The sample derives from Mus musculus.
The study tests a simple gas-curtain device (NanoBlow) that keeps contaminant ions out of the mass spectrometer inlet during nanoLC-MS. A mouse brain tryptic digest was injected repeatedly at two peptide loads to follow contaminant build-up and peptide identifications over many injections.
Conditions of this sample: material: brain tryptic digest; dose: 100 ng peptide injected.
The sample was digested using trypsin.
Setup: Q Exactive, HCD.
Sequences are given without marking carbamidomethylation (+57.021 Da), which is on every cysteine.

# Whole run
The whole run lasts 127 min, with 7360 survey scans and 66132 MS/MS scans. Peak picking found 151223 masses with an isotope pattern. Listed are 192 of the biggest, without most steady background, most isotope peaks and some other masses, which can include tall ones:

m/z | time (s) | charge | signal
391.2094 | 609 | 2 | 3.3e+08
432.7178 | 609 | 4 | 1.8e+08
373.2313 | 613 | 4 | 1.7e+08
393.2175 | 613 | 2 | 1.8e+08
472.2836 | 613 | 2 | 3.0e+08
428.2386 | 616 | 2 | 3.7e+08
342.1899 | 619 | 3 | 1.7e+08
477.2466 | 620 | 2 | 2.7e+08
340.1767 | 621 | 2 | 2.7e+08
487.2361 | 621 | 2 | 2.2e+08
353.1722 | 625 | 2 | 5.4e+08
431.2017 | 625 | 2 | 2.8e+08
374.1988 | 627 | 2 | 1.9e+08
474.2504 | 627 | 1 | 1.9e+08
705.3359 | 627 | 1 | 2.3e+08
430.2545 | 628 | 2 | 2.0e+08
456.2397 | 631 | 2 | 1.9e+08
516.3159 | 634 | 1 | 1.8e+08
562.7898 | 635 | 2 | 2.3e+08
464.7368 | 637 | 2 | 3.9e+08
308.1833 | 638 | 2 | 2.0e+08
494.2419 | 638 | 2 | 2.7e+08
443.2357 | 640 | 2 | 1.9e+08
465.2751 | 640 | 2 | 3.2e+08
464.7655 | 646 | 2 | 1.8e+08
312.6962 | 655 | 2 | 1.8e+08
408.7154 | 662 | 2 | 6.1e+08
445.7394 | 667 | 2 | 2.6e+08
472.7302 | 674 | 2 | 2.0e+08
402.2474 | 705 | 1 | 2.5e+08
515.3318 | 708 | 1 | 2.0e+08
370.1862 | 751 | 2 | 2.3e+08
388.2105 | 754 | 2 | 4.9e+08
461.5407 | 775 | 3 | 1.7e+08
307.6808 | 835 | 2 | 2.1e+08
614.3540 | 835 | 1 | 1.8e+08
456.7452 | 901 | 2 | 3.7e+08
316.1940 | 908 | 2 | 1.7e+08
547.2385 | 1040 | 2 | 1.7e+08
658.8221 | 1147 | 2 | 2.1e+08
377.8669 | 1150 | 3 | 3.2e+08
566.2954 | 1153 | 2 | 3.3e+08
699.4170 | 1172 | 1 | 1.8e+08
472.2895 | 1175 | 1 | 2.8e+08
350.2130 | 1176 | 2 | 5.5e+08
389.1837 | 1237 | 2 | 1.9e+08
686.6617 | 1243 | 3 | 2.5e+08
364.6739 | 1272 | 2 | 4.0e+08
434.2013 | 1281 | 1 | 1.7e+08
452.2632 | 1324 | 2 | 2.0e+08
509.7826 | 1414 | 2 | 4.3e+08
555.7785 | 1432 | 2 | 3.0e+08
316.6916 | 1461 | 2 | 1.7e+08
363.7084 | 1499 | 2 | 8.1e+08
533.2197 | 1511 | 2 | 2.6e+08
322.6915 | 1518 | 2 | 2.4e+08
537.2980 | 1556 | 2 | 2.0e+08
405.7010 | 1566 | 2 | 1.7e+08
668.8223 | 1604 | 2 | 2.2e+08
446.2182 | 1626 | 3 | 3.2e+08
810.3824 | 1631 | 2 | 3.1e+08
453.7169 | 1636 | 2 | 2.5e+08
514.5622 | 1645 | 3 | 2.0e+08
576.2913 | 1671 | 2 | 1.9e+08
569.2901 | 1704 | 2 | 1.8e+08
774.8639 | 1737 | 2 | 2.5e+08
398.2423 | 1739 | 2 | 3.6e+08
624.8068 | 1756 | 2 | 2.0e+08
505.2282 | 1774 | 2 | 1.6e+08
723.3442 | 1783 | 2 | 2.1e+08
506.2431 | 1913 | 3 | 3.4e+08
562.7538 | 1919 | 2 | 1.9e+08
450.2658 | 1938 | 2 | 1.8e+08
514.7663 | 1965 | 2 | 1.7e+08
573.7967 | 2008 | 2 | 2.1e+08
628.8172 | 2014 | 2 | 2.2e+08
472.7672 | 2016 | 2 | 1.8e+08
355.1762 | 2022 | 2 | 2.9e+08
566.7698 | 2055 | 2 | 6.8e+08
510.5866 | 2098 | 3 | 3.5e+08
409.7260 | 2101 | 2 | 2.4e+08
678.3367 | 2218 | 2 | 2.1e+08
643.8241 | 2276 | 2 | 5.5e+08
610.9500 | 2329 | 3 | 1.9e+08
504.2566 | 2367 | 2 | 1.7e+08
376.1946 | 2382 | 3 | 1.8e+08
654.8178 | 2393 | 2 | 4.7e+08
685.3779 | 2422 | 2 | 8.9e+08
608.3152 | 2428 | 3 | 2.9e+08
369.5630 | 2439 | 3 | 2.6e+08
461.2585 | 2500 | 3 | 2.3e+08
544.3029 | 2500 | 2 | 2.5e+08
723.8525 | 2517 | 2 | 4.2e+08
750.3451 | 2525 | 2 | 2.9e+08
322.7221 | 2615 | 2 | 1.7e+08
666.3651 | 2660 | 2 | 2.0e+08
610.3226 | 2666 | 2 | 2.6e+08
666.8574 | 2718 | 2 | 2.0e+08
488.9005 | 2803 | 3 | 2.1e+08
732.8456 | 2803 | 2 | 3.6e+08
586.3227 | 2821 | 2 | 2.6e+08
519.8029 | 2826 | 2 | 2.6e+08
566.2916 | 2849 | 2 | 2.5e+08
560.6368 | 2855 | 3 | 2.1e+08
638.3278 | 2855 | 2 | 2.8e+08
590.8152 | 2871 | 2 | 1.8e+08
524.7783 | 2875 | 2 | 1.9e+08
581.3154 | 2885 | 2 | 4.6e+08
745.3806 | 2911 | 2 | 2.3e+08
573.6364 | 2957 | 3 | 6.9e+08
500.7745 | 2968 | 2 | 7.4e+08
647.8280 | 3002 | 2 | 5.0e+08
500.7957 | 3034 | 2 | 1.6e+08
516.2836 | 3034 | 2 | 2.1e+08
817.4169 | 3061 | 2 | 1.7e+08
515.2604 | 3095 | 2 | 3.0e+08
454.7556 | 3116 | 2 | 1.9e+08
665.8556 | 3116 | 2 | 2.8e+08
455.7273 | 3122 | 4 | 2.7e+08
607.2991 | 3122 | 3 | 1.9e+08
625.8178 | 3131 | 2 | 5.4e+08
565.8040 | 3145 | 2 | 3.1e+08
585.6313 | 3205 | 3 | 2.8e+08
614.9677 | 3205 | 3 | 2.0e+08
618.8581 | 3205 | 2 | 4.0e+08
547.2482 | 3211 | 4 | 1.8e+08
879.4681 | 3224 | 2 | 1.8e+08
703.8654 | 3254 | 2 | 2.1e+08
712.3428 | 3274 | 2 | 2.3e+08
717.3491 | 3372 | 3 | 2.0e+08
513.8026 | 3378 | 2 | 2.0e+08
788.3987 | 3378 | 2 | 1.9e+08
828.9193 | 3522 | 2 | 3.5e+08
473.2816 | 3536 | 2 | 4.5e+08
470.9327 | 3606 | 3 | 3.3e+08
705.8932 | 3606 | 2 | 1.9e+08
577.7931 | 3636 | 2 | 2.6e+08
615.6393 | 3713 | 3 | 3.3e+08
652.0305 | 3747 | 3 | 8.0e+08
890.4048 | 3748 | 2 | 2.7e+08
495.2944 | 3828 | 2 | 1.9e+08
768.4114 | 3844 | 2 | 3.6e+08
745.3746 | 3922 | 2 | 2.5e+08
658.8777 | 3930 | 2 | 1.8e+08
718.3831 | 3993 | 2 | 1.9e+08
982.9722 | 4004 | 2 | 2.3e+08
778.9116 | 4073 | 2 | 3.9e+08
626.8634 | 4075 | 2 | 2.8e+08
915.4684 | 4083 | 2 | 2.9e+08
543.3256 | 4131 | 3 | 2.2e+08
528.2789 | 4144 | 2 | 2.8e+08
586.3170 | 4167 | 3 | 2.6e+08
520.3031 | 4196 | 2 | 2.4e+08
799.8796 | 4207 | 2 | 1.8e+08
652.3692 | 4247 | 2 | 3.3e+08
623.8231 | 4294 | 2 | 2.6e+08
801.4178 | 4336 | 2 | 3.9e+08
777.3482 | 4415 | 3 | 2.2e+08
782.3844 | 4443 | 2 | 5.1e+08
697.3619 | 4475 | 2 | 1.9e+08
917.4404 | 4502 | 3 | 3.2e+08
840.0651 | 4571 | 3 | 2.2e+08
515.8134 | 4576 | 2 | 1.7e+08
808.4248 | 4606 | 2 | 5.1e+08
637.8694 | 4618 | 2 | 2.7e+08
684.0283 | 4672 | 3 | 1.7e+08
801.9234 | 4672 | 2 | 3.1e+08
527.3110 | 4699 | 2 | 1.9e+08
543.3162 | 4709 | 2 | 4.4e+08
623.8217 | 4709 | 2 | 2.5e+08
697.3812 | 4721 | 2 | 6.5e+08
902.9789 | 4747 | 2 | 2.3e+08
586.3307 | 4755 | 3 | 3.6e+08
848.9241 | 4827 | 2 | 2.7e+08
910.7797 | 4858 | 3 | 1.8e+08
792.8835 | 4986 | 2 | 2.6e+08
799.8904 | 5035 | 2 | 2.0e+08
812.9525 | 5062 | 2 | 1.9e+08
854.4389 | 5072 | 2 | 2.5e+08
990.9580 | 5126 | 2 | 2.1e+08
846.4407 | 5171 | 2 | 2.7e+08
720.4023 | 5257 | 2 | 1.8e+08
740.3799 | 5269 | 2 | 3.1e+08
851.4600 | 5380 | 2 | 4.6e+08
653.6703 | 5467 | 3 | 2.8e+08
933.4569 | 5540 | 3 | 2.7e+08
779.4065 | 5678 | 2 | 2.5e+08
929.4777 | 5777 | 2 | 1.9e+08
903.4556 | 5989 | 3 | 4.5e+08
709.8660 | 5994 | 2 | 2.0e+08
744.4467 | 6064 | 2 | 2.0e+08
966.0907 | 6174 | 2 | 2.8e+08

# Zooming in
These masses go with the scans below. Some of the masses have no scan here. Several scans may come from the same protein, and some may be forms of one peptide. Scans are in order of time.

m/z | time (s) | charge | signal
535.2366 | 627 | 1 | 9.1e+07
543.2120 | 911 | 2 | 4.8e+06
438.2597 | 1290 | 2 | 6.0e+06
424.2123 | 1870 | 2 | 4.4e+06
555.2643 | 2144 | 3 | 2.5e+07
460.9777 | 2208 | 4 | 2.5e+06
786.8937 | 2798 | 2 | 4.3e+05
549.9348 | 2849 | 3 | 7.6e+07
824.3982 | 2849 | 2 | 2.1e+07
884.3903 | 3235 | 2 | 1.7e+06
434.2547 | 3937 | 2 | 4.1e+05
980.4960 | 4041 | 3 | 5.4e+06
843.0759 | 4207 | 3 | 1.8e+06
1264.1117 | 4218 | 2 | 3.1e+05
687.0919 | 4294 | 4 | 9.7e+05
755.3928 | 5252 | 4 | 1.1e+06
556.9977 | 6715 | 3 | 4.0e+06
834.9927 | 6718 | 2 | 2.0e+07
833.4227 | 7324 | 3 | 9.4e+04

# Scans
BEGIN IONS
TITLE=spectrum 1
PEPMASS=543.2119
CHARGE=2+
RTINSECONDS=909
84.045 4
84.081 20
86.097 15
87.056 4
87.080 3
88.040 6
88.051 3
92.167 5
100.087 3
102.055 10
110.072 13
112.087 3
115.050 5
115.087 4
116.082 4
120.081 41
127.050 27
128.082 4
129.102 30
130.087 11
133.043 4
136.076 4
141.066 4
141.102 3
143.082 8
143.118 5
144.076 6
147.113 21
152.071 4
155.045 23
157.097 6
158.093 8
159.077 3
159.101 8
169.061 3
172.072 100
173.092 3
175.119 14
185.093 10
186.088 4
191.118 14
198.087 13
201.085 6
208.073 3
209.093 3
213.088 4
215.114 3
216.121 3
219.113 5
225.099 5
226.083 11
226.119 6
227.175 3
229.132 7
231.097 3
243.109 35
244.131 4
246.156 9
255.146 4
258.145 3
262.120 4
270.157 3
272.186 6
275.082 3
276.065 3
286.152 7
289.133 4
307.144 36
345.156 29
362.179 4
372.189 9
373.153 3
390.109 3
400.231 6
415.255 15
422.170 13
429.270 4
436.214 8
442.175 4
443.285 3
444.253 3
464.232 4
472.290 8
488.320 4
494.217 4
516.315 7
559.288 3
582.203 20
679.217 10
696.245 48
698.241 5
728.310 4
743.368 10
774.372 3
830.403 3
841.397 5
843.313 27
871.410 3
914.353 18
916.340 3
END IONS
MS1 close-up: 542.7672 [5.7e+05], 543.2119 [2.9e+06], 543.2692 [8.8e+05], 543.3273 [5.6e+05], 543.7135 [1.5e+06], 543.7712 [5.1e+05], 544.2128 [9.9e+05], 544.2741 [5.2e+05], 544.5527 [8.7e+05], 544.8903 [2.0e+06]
Top hit: GNAFNCDCK (prob. 99%)
Interpreted peaks: 84.081 [immonium K-NH3], 87.056 [immonium N], 88.040 [immonium D], 120.081 [immonium F], 129.102 [y1-H2O], 130.087 [y1-NH3], 133.043 [immonium C(cam)], 144.076 [a2], 147.113 [y1], 155.045 [b2-NH3], 158.093 [int(NA-CO)], 172.072 [b2], 186.088 [int(NA)], 191.118 [int(AF-CO)], 215.114 [a3], 219.113 [int(AF)], 225.099 [b3-H2O], 226.083 [b3-NH3], 243.109 [b3], 262.120 [int(FN)], 275.082 [int(NC)], 276.065 [int(CD)], 289.133 [y2-H2O], 307.144 [y2], 373.153 [b4-NH3], 390.109 [int(NCD)], 422.170 [y3], 582.203 [y4], 679.217 [y5-NH3], 696.245 [y5], 843.313 [y6], 914.353 [y7]

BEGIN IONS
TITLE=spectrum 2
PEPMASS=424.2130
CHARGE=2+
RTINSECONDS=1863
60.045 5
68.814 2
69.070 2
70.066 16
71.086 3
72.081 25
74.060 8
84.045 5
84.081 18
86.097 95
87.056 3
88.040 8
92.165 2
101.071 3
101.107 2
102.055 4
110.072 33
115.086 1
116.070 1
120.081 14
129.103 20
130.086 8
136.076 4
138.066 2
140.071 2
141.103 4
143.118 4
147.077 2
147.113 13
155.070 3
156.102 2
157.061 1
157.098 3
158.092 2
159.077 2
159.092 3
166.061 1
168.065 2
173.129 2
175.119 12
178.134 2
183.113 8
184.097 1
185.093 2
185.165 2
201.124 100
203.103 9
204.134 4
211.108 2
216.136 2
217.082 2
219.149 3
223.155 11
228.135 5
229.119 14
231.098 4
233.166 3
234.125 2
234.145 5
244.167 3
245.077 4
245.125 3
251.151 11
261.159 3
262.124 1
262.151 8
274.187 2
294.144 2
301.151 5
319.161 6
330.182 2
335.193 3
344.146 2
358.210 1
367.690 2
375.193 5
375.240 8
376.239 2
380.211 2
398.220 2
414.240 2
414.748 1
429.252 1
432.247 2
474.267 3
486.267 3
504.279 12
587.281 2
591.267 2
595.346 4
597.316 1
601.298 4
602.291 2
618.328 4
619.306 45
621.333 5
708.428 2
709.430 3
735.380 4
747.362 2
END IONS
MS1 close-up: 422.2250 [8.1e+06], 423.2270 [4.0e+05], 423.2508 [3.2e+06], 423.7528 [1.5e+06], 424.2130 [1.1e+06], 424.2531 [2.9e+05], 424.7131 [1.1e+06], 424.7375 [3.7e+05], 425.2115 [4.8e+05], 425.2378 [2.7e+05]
Top hit: DLDELSR (prob. 99%)
Interpreted peaks: 60.045 [immonium S], 84.045 [immonium E-H2O], 86.097 [immonium L/I], 88.040 [a1], 102.055 [immonium E], 158.092 [y1-NH3], 175.119 [y1], 201.124 [a2], 211.108 [b2-H2O], 217.082 [int(DE-CO)], 229.119 [b2], 245.077 [int(DE)], 245.125 [y2-NH3], 262.151 [y2], 301.151 [y5-H2O^2], 344.146 [b3], 358.210 [y3-NH3], 375.240 [y3], 486.267 [y4-H2O], 504.279 [y4], 601.298 [y5-H2O], 619.306 [y5]

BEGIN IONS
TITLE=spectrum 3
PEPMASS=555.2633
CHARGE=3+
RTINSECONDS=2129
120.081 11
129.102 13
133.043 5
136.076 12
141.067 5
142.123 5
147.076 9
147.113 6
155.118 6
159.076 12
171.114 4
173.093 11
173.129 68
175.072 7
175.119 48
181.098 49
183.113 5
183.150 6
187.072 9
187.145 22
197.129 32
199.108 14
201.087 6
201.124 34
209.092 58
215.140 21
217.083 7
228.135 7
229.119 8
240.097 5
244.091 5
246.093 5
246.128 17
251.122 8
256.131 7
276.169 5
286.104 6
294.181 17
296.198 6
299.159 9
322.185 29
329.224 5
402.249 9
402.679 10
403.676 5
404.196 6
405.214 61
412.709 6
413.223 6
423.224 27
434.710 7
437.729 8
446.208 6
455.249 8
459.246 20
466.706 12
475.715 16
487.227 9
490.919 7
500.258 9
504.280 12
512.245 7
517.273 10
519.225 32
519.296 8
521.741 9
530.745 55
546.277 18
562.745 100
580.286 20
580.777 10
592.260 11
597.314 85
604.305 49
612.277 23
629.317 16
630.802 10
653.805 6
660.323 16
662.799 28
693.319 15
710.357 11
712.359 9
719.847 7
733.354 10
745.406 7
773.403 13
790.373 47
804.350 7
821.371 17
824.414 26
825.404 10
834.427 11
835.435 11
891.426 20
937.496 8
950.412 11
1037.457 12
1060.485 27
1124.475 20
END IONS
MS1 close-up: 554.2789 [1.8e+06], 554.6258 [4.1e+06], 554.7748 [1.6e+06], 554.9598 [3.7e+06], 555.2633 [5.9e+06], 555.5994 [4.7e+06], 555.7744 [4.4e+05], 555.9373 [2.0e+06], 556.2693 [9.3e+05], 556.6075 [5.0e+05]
Top hit: EPITVSSEQM[+15.9949]SHFR (prob. 99%)
Interpreted peaks: 120.081 [immonium F], 175.119 [y1], 199.108 [a2], 209.092 [b2-H2O], 322.185 [y2], 402.679 [y6-NH3^2], 423.224 [b4-H2O], 459.246 [y3], 466.706 [y7-H2O^2], 475.715 [y7^2], 487.227 [y8-CH4SO^2], 512.245 [y13^3], 519.225 [y8^2], 530.745 [y9-CH4SO^2], 546.277 [y4], 562.745 [y9^2], 612.277 [y10^2], 629.317 [y5-CH4SO], 630.802 [y11-CH4SO^2], 653.805 [y11-H2O^2], 662.799 [y11^2], 693.319 [y5], 804.350 [y6-NH3], 821.371 [y6], 825.404 [b8-H2O], 950.412 [y7], 1037.457 [y8], 1060.485 [y9-CH4SO], 1124.475 [y9]

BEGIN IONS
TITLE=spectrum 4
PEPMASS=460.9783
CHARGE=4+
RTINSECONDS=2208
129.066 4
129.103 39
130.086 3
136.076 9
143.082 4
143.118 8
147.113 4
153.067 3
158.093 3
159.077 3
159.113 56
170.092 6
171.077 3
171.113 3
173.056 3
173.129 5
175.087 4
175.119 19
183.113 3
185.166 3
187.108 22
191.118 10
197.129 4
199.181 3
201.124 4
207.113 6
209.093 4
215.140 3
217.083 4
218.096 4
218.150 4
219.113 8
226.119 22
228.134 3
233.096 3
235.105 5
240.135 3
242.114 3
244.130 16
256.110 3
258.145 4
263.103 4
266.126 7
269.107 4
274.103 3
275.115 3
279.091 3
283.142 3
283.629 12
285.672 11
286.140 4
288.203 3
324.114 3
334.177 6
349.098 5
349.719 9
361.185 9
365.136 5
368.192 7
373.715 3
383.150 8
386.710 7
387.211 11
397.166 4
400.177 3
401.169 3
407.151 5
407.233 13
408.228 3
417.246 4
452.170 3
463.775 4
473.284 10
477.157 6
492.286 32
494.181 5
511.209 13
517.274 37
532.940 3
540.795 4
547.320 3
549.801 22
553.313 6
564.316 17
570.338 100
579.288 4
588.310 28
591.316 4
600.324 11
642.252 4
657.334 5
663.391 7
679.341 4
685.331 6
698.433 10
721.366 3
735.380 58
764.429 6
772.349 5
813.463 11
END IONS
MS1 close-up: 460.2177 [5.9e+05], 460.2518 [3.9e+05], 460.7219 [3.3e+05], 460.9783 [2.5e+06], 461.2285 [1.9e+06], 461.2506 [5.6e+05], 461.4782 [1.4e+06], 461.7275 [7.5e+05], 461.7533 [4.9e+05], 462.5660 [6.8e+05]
Top hit: NMHQMTDGLDKPGQIR (prob. 99%)
Interpreted peaks: 158.093 [y1-NH3], 175.119 [y1], 218.096 [a2], 256.110 [b4^2], 274.103 [int(TDG)], 283.142 [int(PGQ)], 285.672 [y5^2], 286.140 [int(DGL)], 288.203 [y2], 349.719 [y6^2], 365.136 [b3-H2O], 383.150 [b3], 397.166 [int(MHQ)], 401.169 [int(DGLD)], 407.233 [y7^2], 463.775 [y8^2], 473.284 [y4], 492.286 [y9^2], 494.181 [b4-NH3], 511.209 [b4], 540.795 [y10-H2O^2], 549.801 [y10^2], 553.313 [y5-NH3], 570.338 [y5], 591.316 [y11-H2O^2], 600.324 [y11^2], 642.252 [b5], 657.334 [y12-NH3^2], 698.433 [y6], 721.366 [y13-NH3^2], 813.463 [y7]

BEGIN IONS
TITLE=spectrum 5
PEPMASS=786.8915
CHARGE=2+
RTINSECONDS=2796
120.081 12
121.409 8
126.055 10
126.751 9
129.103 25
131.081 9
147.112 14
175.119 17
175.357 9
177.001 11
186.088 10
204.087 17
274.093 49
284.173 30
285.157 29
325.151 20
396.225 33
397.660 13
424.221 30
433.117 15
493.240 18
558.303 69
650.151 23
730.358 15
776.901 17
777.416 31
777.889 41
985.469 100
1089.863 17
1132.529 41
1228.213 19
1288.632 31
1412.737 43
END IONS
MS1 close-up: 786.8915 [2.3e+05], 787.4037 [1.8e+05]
Top hit: QGVGVFPSQDPAQSR (prob. 90%)
Interpreted peaks: 120.081 [immonium F], 175.119 [y1], 186.088 [b2], 285.157 [b3], 325.151 [b4-NH3], 424.221 [b5-NH3], 493.240 [y9^2], 558.303 [y5], 777.889 [p-H2O^2], 985.469 [y9], 1288.632 [y12]

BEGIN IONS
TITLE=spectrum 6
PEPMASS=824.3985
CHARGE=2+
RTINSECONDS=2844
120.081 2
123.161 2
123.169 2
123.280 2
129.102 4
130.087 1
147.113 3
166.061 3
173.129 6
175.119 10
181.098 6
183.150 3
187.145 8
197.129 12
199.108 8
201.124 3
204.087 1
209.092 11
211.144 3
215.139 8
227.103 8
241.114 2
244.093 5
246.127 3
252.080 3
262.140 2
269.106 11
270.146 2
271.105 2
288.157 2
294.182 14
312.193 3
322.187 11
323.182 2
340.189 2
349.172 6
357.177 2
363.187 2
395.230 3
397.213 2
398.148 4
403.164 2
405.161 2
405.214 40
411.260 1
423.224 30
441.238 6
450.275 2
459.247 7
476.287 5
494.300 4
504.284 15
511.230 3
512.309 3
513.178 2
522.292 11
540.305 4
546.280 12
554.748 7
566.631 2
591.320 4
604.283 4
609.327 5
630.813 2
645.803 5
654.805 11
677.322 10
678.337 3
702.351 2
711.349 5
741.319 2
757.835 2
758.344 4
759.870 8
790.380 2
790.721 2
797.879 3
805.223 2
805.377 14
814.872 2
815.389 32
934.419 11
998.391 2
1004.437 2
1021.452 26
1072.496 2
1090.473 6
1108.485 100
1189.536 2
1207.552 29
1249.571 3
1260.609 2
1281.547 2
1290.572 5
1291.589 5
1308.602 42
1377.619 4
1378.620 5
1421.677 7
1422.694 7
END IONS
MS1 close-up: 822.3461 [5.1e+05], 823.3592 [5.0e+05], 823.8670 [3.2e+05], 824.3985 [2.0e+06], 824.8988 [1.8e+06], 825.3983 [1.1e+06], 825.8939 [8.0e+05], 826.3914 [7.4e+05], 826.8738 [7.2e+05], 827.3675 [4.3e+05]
Relative to scan 3, the neutral mass is about 15.99 Da lighter. Recurring here: scan 3's y1, y2, y3 and y4. Shifted by that mass, divided by the ion's charge: that scan's y5 to 677.322, y6 to 805.377, y7 to 934.419, y8 to 1021.452, y8^2 to 511.230.
Top hit: EPITVSSEQMSHFR (prob. 99%)
Interpreted peaks: 120.081 [immonium F], 173.129 [int(TV-CO)], 175.119 [y1], 183.150 [int(PI-CO)], 187.145 [int(IT-CO)], 197.129 [int(IT-H2O)], 199.108 [a2], 201.124 [int(TV)], 209.092 [b2-H2O], 211.144 [int(PI)], 215.139 [int(IT)], 227.103 [b2], 270.146 [int(TVS-H2O)], 288.157 [int(TVS)], 312.193 [a3], 322.187 [y2], 340.189 [b3], 411.260 [int(PITV)], 423.224 [b4-H2O], 441.238 [b4], 459.247 [y3], 511.230 [y8^2], 512.309 [a5], 522.292 [b5-H2O], 540.305 [b5], 546.280 [y4], 554.748 [y9^2], 604.283 [y10^2], 609.327 [b6-H2O], 645.803 [y11-H2O^2], 654.805 [y11^2], 677.322 [y5], 702.351 [y12-H2O^2], 711.349 [y12^2], 759.870 [y13^2], 805.377 [y6], 815.389 [p-H2O^2], 934.419 [y7], 1004.437 [y8-NH3], 1021.452 [y8], 1090.473 [y9-H2O], 1108.485 [y9], 1189.536 [b11], 1207.552 [y10], 1290.572 [y11-H2O], 1291.589 [y11-NH3], 1308.602 [y11], 1421.677 [y12]

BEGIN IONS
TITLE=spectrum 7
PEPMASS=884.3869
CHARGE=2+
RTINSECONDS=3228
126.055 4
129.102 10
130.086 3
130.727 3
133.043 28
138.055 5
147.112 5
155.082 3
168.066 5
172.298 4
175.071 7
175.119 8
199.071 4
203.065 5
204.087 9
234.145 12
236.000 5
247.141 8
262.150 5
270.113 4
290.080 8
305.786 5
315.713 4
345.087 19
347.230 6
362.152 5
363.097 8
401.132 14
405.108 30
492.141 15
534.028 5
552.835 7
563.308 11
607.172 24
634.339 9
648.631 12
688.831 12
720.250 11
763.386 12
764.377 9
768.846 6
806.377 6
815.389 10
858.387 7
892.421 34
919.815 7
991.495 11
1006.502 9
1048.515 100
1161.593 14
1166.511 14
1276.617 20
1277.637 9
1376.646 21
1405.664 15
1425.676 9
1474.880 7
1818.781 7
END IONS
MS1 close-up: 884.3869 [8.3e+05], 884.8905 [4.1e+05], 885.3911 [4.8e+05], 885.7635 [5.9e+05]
Top hit: DSCEDIGVEEASELSK (prob. 99%)
Interpreted peaks: 129.102 [y1-H2O], 130.086 [y1-NH3], 133.043 [immonium C(cam)], 147.112 [y1], 175.071 [a2], 203.065 [b2], 234.145 [y2], 290.080 [int(CE)], 345.087 [b3-H2O], 347.230 [y3], 363.097 [b3], 405.108 [int(CED)], 492.141 [b4], 563.308 [y5], 607.172 [b5], 634.339 [y6], 720.250 [b6], 763.386 [y7], 892.421 [y8], 991.495 [y9], 1048.515 [y10], 1161.593 [y11], 1276.617 [y12], 1405.664 [y13]

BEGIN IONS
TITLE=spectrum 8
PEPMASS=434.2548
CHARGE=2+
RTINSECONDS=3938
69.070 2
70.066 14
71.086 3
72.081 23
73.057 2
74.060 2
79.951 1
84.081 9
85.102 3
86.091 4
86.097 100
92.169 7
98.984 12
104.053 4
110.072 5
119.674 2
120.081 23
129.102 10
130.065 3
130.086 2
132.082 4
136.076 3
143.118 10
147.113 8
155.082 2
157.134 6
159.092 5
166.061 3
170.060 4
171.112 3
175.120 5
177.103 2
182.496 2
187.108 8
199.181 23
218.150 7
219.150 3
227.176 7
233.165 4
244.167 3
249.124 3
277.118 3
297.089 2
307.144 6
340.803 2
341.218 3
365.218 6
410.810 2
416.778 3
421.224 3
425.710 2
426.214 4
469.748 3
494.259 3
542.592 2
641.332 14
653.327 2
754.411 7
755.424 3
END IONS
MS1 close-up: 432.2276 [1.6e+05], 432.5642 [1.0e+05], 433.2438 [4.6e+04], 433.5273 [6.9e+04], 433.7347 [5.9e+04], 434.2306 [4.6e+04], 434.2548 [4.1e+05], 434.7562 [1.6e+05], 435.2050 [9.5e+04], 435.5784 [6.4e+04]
Top hit: ILFEFAK (prob. 99%)
Interpreted peaks: 84.081 [immonium K-NH3], 86.097 [immonium L/I], 120.081 [immonium F], 129.102 [y1-H2O], 130.086 [y1-NH3], 147.113 [y1], 199.181 [a2], 218.150 [y2], 227.176 [b2], 249.124 [int(FE-CO)], 277.118 [int(FE)], 365.218 [y3], 494.259 [y4], 641.332 [y5], 754.411 [y6]

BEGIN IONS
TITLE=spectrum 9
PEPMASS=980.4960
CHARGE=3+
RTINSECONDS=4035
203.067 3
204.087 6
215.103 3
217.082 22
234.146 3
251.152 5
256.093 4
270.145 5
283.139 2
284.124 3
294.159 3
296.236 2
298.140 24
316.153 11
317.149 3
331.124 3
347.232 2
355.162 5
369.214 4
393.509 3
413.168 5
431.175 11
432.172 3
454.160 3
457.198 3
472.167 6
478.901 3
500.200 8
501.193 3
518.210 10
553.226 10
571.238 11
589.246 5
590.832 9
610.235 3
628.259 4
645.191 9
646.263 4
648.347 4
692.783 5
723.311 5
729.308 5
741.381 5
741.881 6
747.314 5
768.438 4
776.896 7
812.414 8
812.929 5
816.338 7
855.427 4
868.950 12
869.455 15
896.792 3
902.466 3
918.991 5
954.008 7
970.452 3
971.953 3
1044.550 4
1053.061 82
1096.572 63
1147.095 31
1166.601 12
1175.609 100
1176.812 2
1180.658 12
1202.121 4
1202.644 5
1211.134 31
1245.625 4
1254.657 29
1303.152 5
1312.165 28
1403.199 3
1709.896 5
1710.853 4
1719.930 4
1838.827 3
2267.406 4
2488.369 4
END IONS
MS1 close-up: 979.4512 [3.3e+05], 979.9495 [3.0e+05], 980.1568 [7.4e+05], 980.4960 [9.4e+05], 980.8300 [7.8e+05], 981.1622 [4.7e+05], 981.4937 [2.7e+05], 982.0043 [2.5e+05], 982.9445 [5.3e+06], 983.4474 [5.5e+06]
Top hit: no reliable match

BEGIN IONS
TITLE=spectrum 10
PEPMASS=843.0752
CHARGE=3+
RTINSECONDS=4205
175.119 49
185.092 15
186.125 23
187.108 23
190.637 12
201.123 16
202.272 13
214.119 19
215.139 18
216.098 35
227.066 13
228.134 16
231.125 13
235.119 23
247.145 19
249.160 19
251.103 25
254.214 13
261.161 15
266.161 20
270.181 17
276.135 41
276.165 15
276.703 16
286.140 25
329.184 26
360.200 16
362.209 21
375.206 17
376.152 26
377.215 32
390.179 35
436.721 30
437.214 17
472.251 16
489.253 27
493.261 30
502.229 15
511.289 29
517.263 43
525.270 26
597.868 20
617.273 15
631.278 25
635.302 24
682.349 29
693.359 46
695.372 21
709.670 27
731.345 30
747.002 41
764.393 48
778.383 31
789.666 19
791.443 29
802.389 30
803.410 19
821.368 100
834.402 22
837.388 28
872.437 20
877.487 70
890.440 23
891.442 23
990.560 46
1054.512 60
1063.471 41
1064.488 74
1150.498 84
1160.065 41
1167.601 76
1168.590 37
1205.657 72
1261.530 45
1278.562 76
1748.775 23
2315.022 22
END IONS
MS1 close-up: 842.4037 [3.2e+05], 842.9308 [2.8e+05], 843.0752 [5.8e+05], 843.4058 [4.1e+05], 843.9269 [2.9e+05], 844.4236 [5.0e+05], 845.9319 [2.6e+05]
Top hit: FQNVNSVTLFVQSNQGEEETTR (prob. 99%)
Interpreted peaks: 175.119 [y1], 276.135 [b2], 276.165 [y2], 362.209 [int(TLF)], 375.206 [int(FVQ)], 377.215 [y3], 390.179 [b3], 489.253 [b4], 631.278 [y11-NH3^2], 635.302 [y5], 821.368 [y7], 872.437 [b8-H2O], 890.440 [b8], 891.442 [b8 iso1], 1063.471 [y9], 1150.498 [y10], 1261.530 [y11-NH3], 1278.562 [y11]

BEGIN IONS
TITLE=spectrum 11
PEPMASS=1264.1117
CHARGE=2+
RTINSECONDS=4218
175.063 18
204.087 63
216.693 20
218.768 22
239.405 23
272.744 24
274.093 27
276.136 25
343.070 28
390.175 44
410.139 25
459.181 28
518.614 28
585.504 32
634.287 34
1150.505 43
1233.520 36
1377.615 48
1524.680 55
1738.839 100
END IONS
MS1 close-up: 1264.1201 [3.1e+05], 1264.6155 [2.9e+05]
The same neutral mass as scan 10, at another charge and at about the same time. Shared peaks include scan 10's b2, b3 and y10.
Top hit: FQNVNSVTLFVQSNQGEEETTR (prob. 90%)
Interpreted peaks: 276.136 [b2], 390.175 [b3], 1150.505 [y10], 1377.615 [y12], 1524.680 [y13], 1738.839 [y15]

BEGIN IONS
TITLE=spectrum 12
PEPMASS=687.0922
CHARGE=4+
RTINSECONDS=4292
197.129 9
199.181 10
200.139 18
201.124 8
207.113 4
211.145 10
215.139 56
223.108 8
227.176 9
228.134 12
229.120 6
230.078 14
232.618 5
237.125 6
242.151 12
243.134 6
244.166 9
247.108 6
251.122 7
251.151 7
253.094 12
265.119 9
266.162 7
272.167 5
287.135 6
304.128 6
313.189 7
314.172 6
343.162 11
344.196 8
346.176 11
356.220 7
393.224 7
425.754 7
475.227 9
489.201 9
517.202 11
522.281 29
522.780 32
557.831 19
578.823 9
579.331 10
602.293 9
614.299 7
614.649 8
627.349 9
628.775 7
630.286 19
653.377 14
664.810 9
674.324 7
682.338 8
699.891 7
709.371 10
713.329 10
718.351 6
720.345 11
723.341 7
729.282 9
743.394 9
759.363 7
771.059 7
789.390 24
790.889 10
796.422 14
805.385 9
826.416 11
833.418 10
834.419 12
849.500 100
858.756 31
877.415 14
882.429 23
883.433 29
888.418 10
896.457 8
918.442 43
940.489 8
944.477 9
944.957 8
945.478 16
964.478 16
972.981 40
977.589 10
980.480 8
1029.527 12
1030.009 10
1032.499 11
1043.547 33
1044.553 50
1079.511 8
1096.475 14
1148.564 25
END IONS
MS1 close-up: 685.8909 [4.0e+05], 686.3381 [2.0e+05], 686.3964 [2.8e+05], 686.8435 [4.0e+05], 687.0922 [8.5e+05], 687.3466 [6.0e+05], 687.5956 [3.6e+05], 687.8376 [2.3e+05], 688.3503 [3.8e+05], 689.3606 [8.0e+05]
Top hit: VATYDHIGPNVCMGDHKPVFLAFR via the M+1 peak (prob. 80%)
Interpreted peaks: 244.166 [a3], 344.196 [int(PVF)], 393.224 [y3], 517.202 [int(TYDH)], 557.831 [y9^2], 653.377 [y5], 682.338 [p-H2O^4], 709.371 [y12^2], 789.390 [y13^2], 849.500 [y7], 858.756 [y22^3], 882.429 [y23^3], 944.477 [y16^2], 964.478 [y17-NH3^2], 972.981 [y17^2], 977.589 [y8], 1029.527 [y18^2]

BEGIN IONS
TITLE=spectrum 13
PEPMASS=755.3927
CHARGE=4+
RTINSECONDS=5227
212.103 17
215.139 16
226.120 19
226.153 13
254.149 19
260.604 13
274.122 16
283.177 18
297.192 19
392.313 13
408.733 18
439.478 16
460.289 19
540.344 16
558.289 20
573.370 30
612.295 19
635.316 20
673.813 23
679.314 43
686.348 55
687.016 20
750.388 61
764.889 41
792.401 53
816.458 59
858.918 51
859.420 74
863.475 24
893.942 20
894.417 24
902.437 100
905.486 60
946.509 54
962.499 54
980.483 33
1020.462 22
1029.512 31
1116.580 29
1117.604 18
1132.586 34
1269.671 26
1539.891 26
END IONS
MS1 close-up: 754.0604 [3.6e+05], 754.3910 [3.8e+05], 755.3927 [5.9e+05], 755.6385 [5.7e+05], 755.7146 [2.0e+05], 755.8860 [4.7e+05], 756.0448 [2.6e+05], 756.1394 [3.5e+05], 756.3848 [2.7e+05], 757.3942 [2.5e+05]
Top hit: GDNVGHVIIGPGVSGMGTTHWNQMLATLR (prob. 90%)
Interpreted peaks: 212.103 [int(GPG)], 215.139 [int(TL)], 254.149 [int(PGV)], 460.289 [y4], 558.289 [y9-NH3^2], 573.370 [y5], 679.314 [b7], 686.348 [y19^3], 764.889 [y13^2], 792.401 [b8], 858.918 [y15^2], 859.420 [y15^2 iso1], 902.437 [y16^2], 905.486 [b9], 946.509 [y8], 962.499 [b10], 980.483 [y18^2], 1116.580 [b12], 1132.586 [y9], 1269.671 [y10]

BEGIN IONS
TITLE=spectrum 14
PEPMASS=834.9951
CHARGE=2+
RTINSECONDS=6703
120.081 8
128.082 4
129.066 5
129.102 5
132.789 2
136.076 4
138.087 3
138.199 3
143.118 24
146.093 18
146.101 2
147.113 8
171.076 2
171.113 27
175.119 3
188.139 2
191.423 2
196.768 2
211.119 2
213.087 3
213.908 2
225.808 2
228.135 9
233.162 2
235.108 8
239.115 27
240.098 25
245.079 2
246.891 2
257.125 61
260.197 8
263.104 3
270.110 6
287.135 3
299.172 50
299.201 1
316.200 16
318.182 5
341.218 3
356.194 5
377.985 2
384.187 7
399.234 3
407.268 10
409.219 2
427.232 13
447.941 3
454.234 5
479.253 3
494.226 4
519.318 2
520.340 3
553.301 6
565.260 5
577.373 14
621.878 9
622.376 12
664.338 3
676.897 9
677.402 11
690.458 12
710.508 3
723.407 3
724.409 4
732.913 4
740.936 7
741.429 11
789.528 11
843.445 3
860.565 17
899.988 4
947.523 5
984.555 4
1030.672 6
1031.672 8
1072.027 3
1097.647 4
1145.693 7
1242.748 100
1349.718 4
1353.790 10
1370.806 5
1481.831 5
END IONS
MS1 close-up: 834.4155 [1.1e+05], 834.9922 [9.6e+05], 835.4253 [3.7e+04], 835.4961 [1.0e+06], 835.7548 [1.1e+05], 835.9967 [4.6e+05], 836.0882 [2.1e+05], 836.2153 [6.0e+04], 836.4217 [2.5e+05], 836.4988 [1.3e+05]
Top hit: AVQQPDGLAVLGIFLK (prob. 99%)
Interpreted peaks: 120.081 [immonium F], 129.102 [y1-H2O], 143.118 [a2], 147.113 [y1], 171.113 [b2], 213.087 [int(PD)], 228.135 [int(VQ)], 257.125 [int(QQ)], 260.197 [y2], 270.110 [int(PDG)], 299.172 [b3], 318.182 [int(GIF)], 341.218 [int(GLAV)], 356.194 [int(VQQ)], 399.234 [a4], 407.268 [y3], 409.219 [b4-H2O], 427.232 [b4], 454.234 [int(PDGLA)], 553.301 [int(PDGLAV)], 577.373 [y5], 621.878 [y12^2], 622.376 [y12^2 iso1], 676.897 [y13-H2O^2], 677.402 [y13-NH3^2], 690.458 [y6], 740.936 [y14-H2O^2], 741.429 [y14-NH3^2], 789.528 [y7], 860.565 [y8], 1030.672 [y10], 1145.693 [y11], 1242.748 [y12], 1353.790 [y13-NH3], 1370.806 [y13], 1481.831 [y14-NH3]

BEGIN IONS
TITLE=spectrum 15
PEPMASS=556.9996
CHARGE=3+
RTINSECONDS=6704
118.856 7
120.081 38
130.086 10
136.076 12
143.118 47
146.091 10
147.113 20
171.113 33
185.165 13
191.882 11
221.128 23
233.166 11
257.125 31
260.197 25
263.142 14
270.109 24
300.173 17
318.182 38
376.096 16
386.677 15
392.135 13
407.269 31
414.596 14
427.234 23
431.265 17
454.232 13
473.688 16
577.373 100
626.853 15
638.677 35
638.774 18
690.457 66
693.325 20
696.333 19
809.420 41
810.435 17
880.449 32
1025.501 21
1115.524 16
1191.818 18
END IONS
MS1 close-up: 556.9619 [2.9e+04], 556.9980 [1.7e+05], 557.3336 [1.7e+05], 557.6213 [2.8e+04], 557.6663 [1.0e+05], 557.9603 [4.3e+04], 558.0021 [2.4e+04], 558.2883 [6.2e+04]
Same neutral mass as scan 14, at another charge and at about the same time. Recurring here: that scan's b2, b4, y1, y2, y3, y5 and y6.
Top hit: AVQQPDGLAVLGIFLK (prob. 99%)
Interpreted peaks: 120.081 [immonium F], 130.086 [y1-NH3], 143.118 [a2], 147.113 [y1], 171.113 [b2], 257.125 [int(QQ)], 260.197 [y2], 270.109 [int(PDG)], 318.182 [int(GIF)], 407.269 [y3], 427.234 [b4], 431.265 [int(LGIF)], 454.232 [int(PDGLA)], 577.373 [y5], 690.457 [y6], 696.333 [b7], 809.420 [b8], 880.449 [b9]

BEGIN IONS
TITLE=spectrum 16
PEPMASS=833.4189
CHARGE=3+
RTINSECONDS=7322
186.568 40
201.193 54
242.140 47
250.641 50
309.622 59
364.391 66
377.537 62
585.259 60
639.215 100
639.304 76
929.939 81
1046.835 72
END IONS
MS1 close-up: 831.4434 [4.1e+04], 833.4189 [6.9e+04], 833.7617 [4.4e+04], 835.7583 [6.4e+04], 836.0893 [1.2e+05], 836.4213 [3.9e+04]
Top hit: none found

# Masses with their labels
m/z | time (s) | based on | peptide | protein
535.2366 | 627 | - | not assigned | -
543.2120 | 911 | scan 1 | GNAFNCDCK | Lgi1
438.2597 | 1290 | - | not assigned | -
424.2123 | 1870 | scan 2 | DLDELSR | Matr3
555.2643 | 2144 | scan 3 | EPITVSSEQM[+15.9949]SHFR | Ca2
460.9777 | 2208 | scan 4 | NMHQMTDGLDKPGQIR | Slc6a1
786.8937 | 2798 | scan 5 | QGVGVFPSQDPAQSR | a variant or close relative of Synrg
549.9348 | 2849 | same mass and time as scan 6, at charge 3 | EPITVSSEQMSHFR | Ca2
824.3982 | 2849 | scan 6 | EPITVSSEQMSHFR | Ca2
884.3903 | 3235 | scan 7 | DSCEDIGVEEASELSK | Adcy9
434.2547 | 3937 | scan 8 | ILFEFAK | Adcy9
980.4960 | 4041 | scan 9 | not assigned | -
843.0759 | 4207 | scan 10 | FQNVNSVTLFVQSNQGEEETTR | Txnl1
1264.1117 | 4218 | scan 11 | FQNVNSVTLFVQSNQGEEETTR | Txnl1
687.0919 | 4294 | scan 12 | VATYDHIGPNVCMGDHKPVFLAFR via the M+1 peak (uncertain) | Inpp5a, if the peptide is right
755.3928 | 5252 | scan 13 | GDNVGHVIIGPGVSGMGTTHWNQMLATLR | Syt12
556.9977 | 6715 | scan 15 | AVQQPDGLAVLGIFLK | Ca2
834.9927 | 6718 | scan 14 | AVQQPDGLAVLGIFLK | Ca2
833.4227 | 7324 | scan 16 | not assigned | -

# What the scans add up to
- Scans 3, 6, 14 and 15: 2 peptides of Carbonic anhydrase 2 (Ca2, P00920). These scans cover residues 133-148 and 213-226 of its 260 residues.
- Scans 7 and 8: 2 peptides of Adenylate cyclase type 9 (Adcy9, P51830). These scans cover residues 1137-1143 and 1331-1346 of its 1353 residues.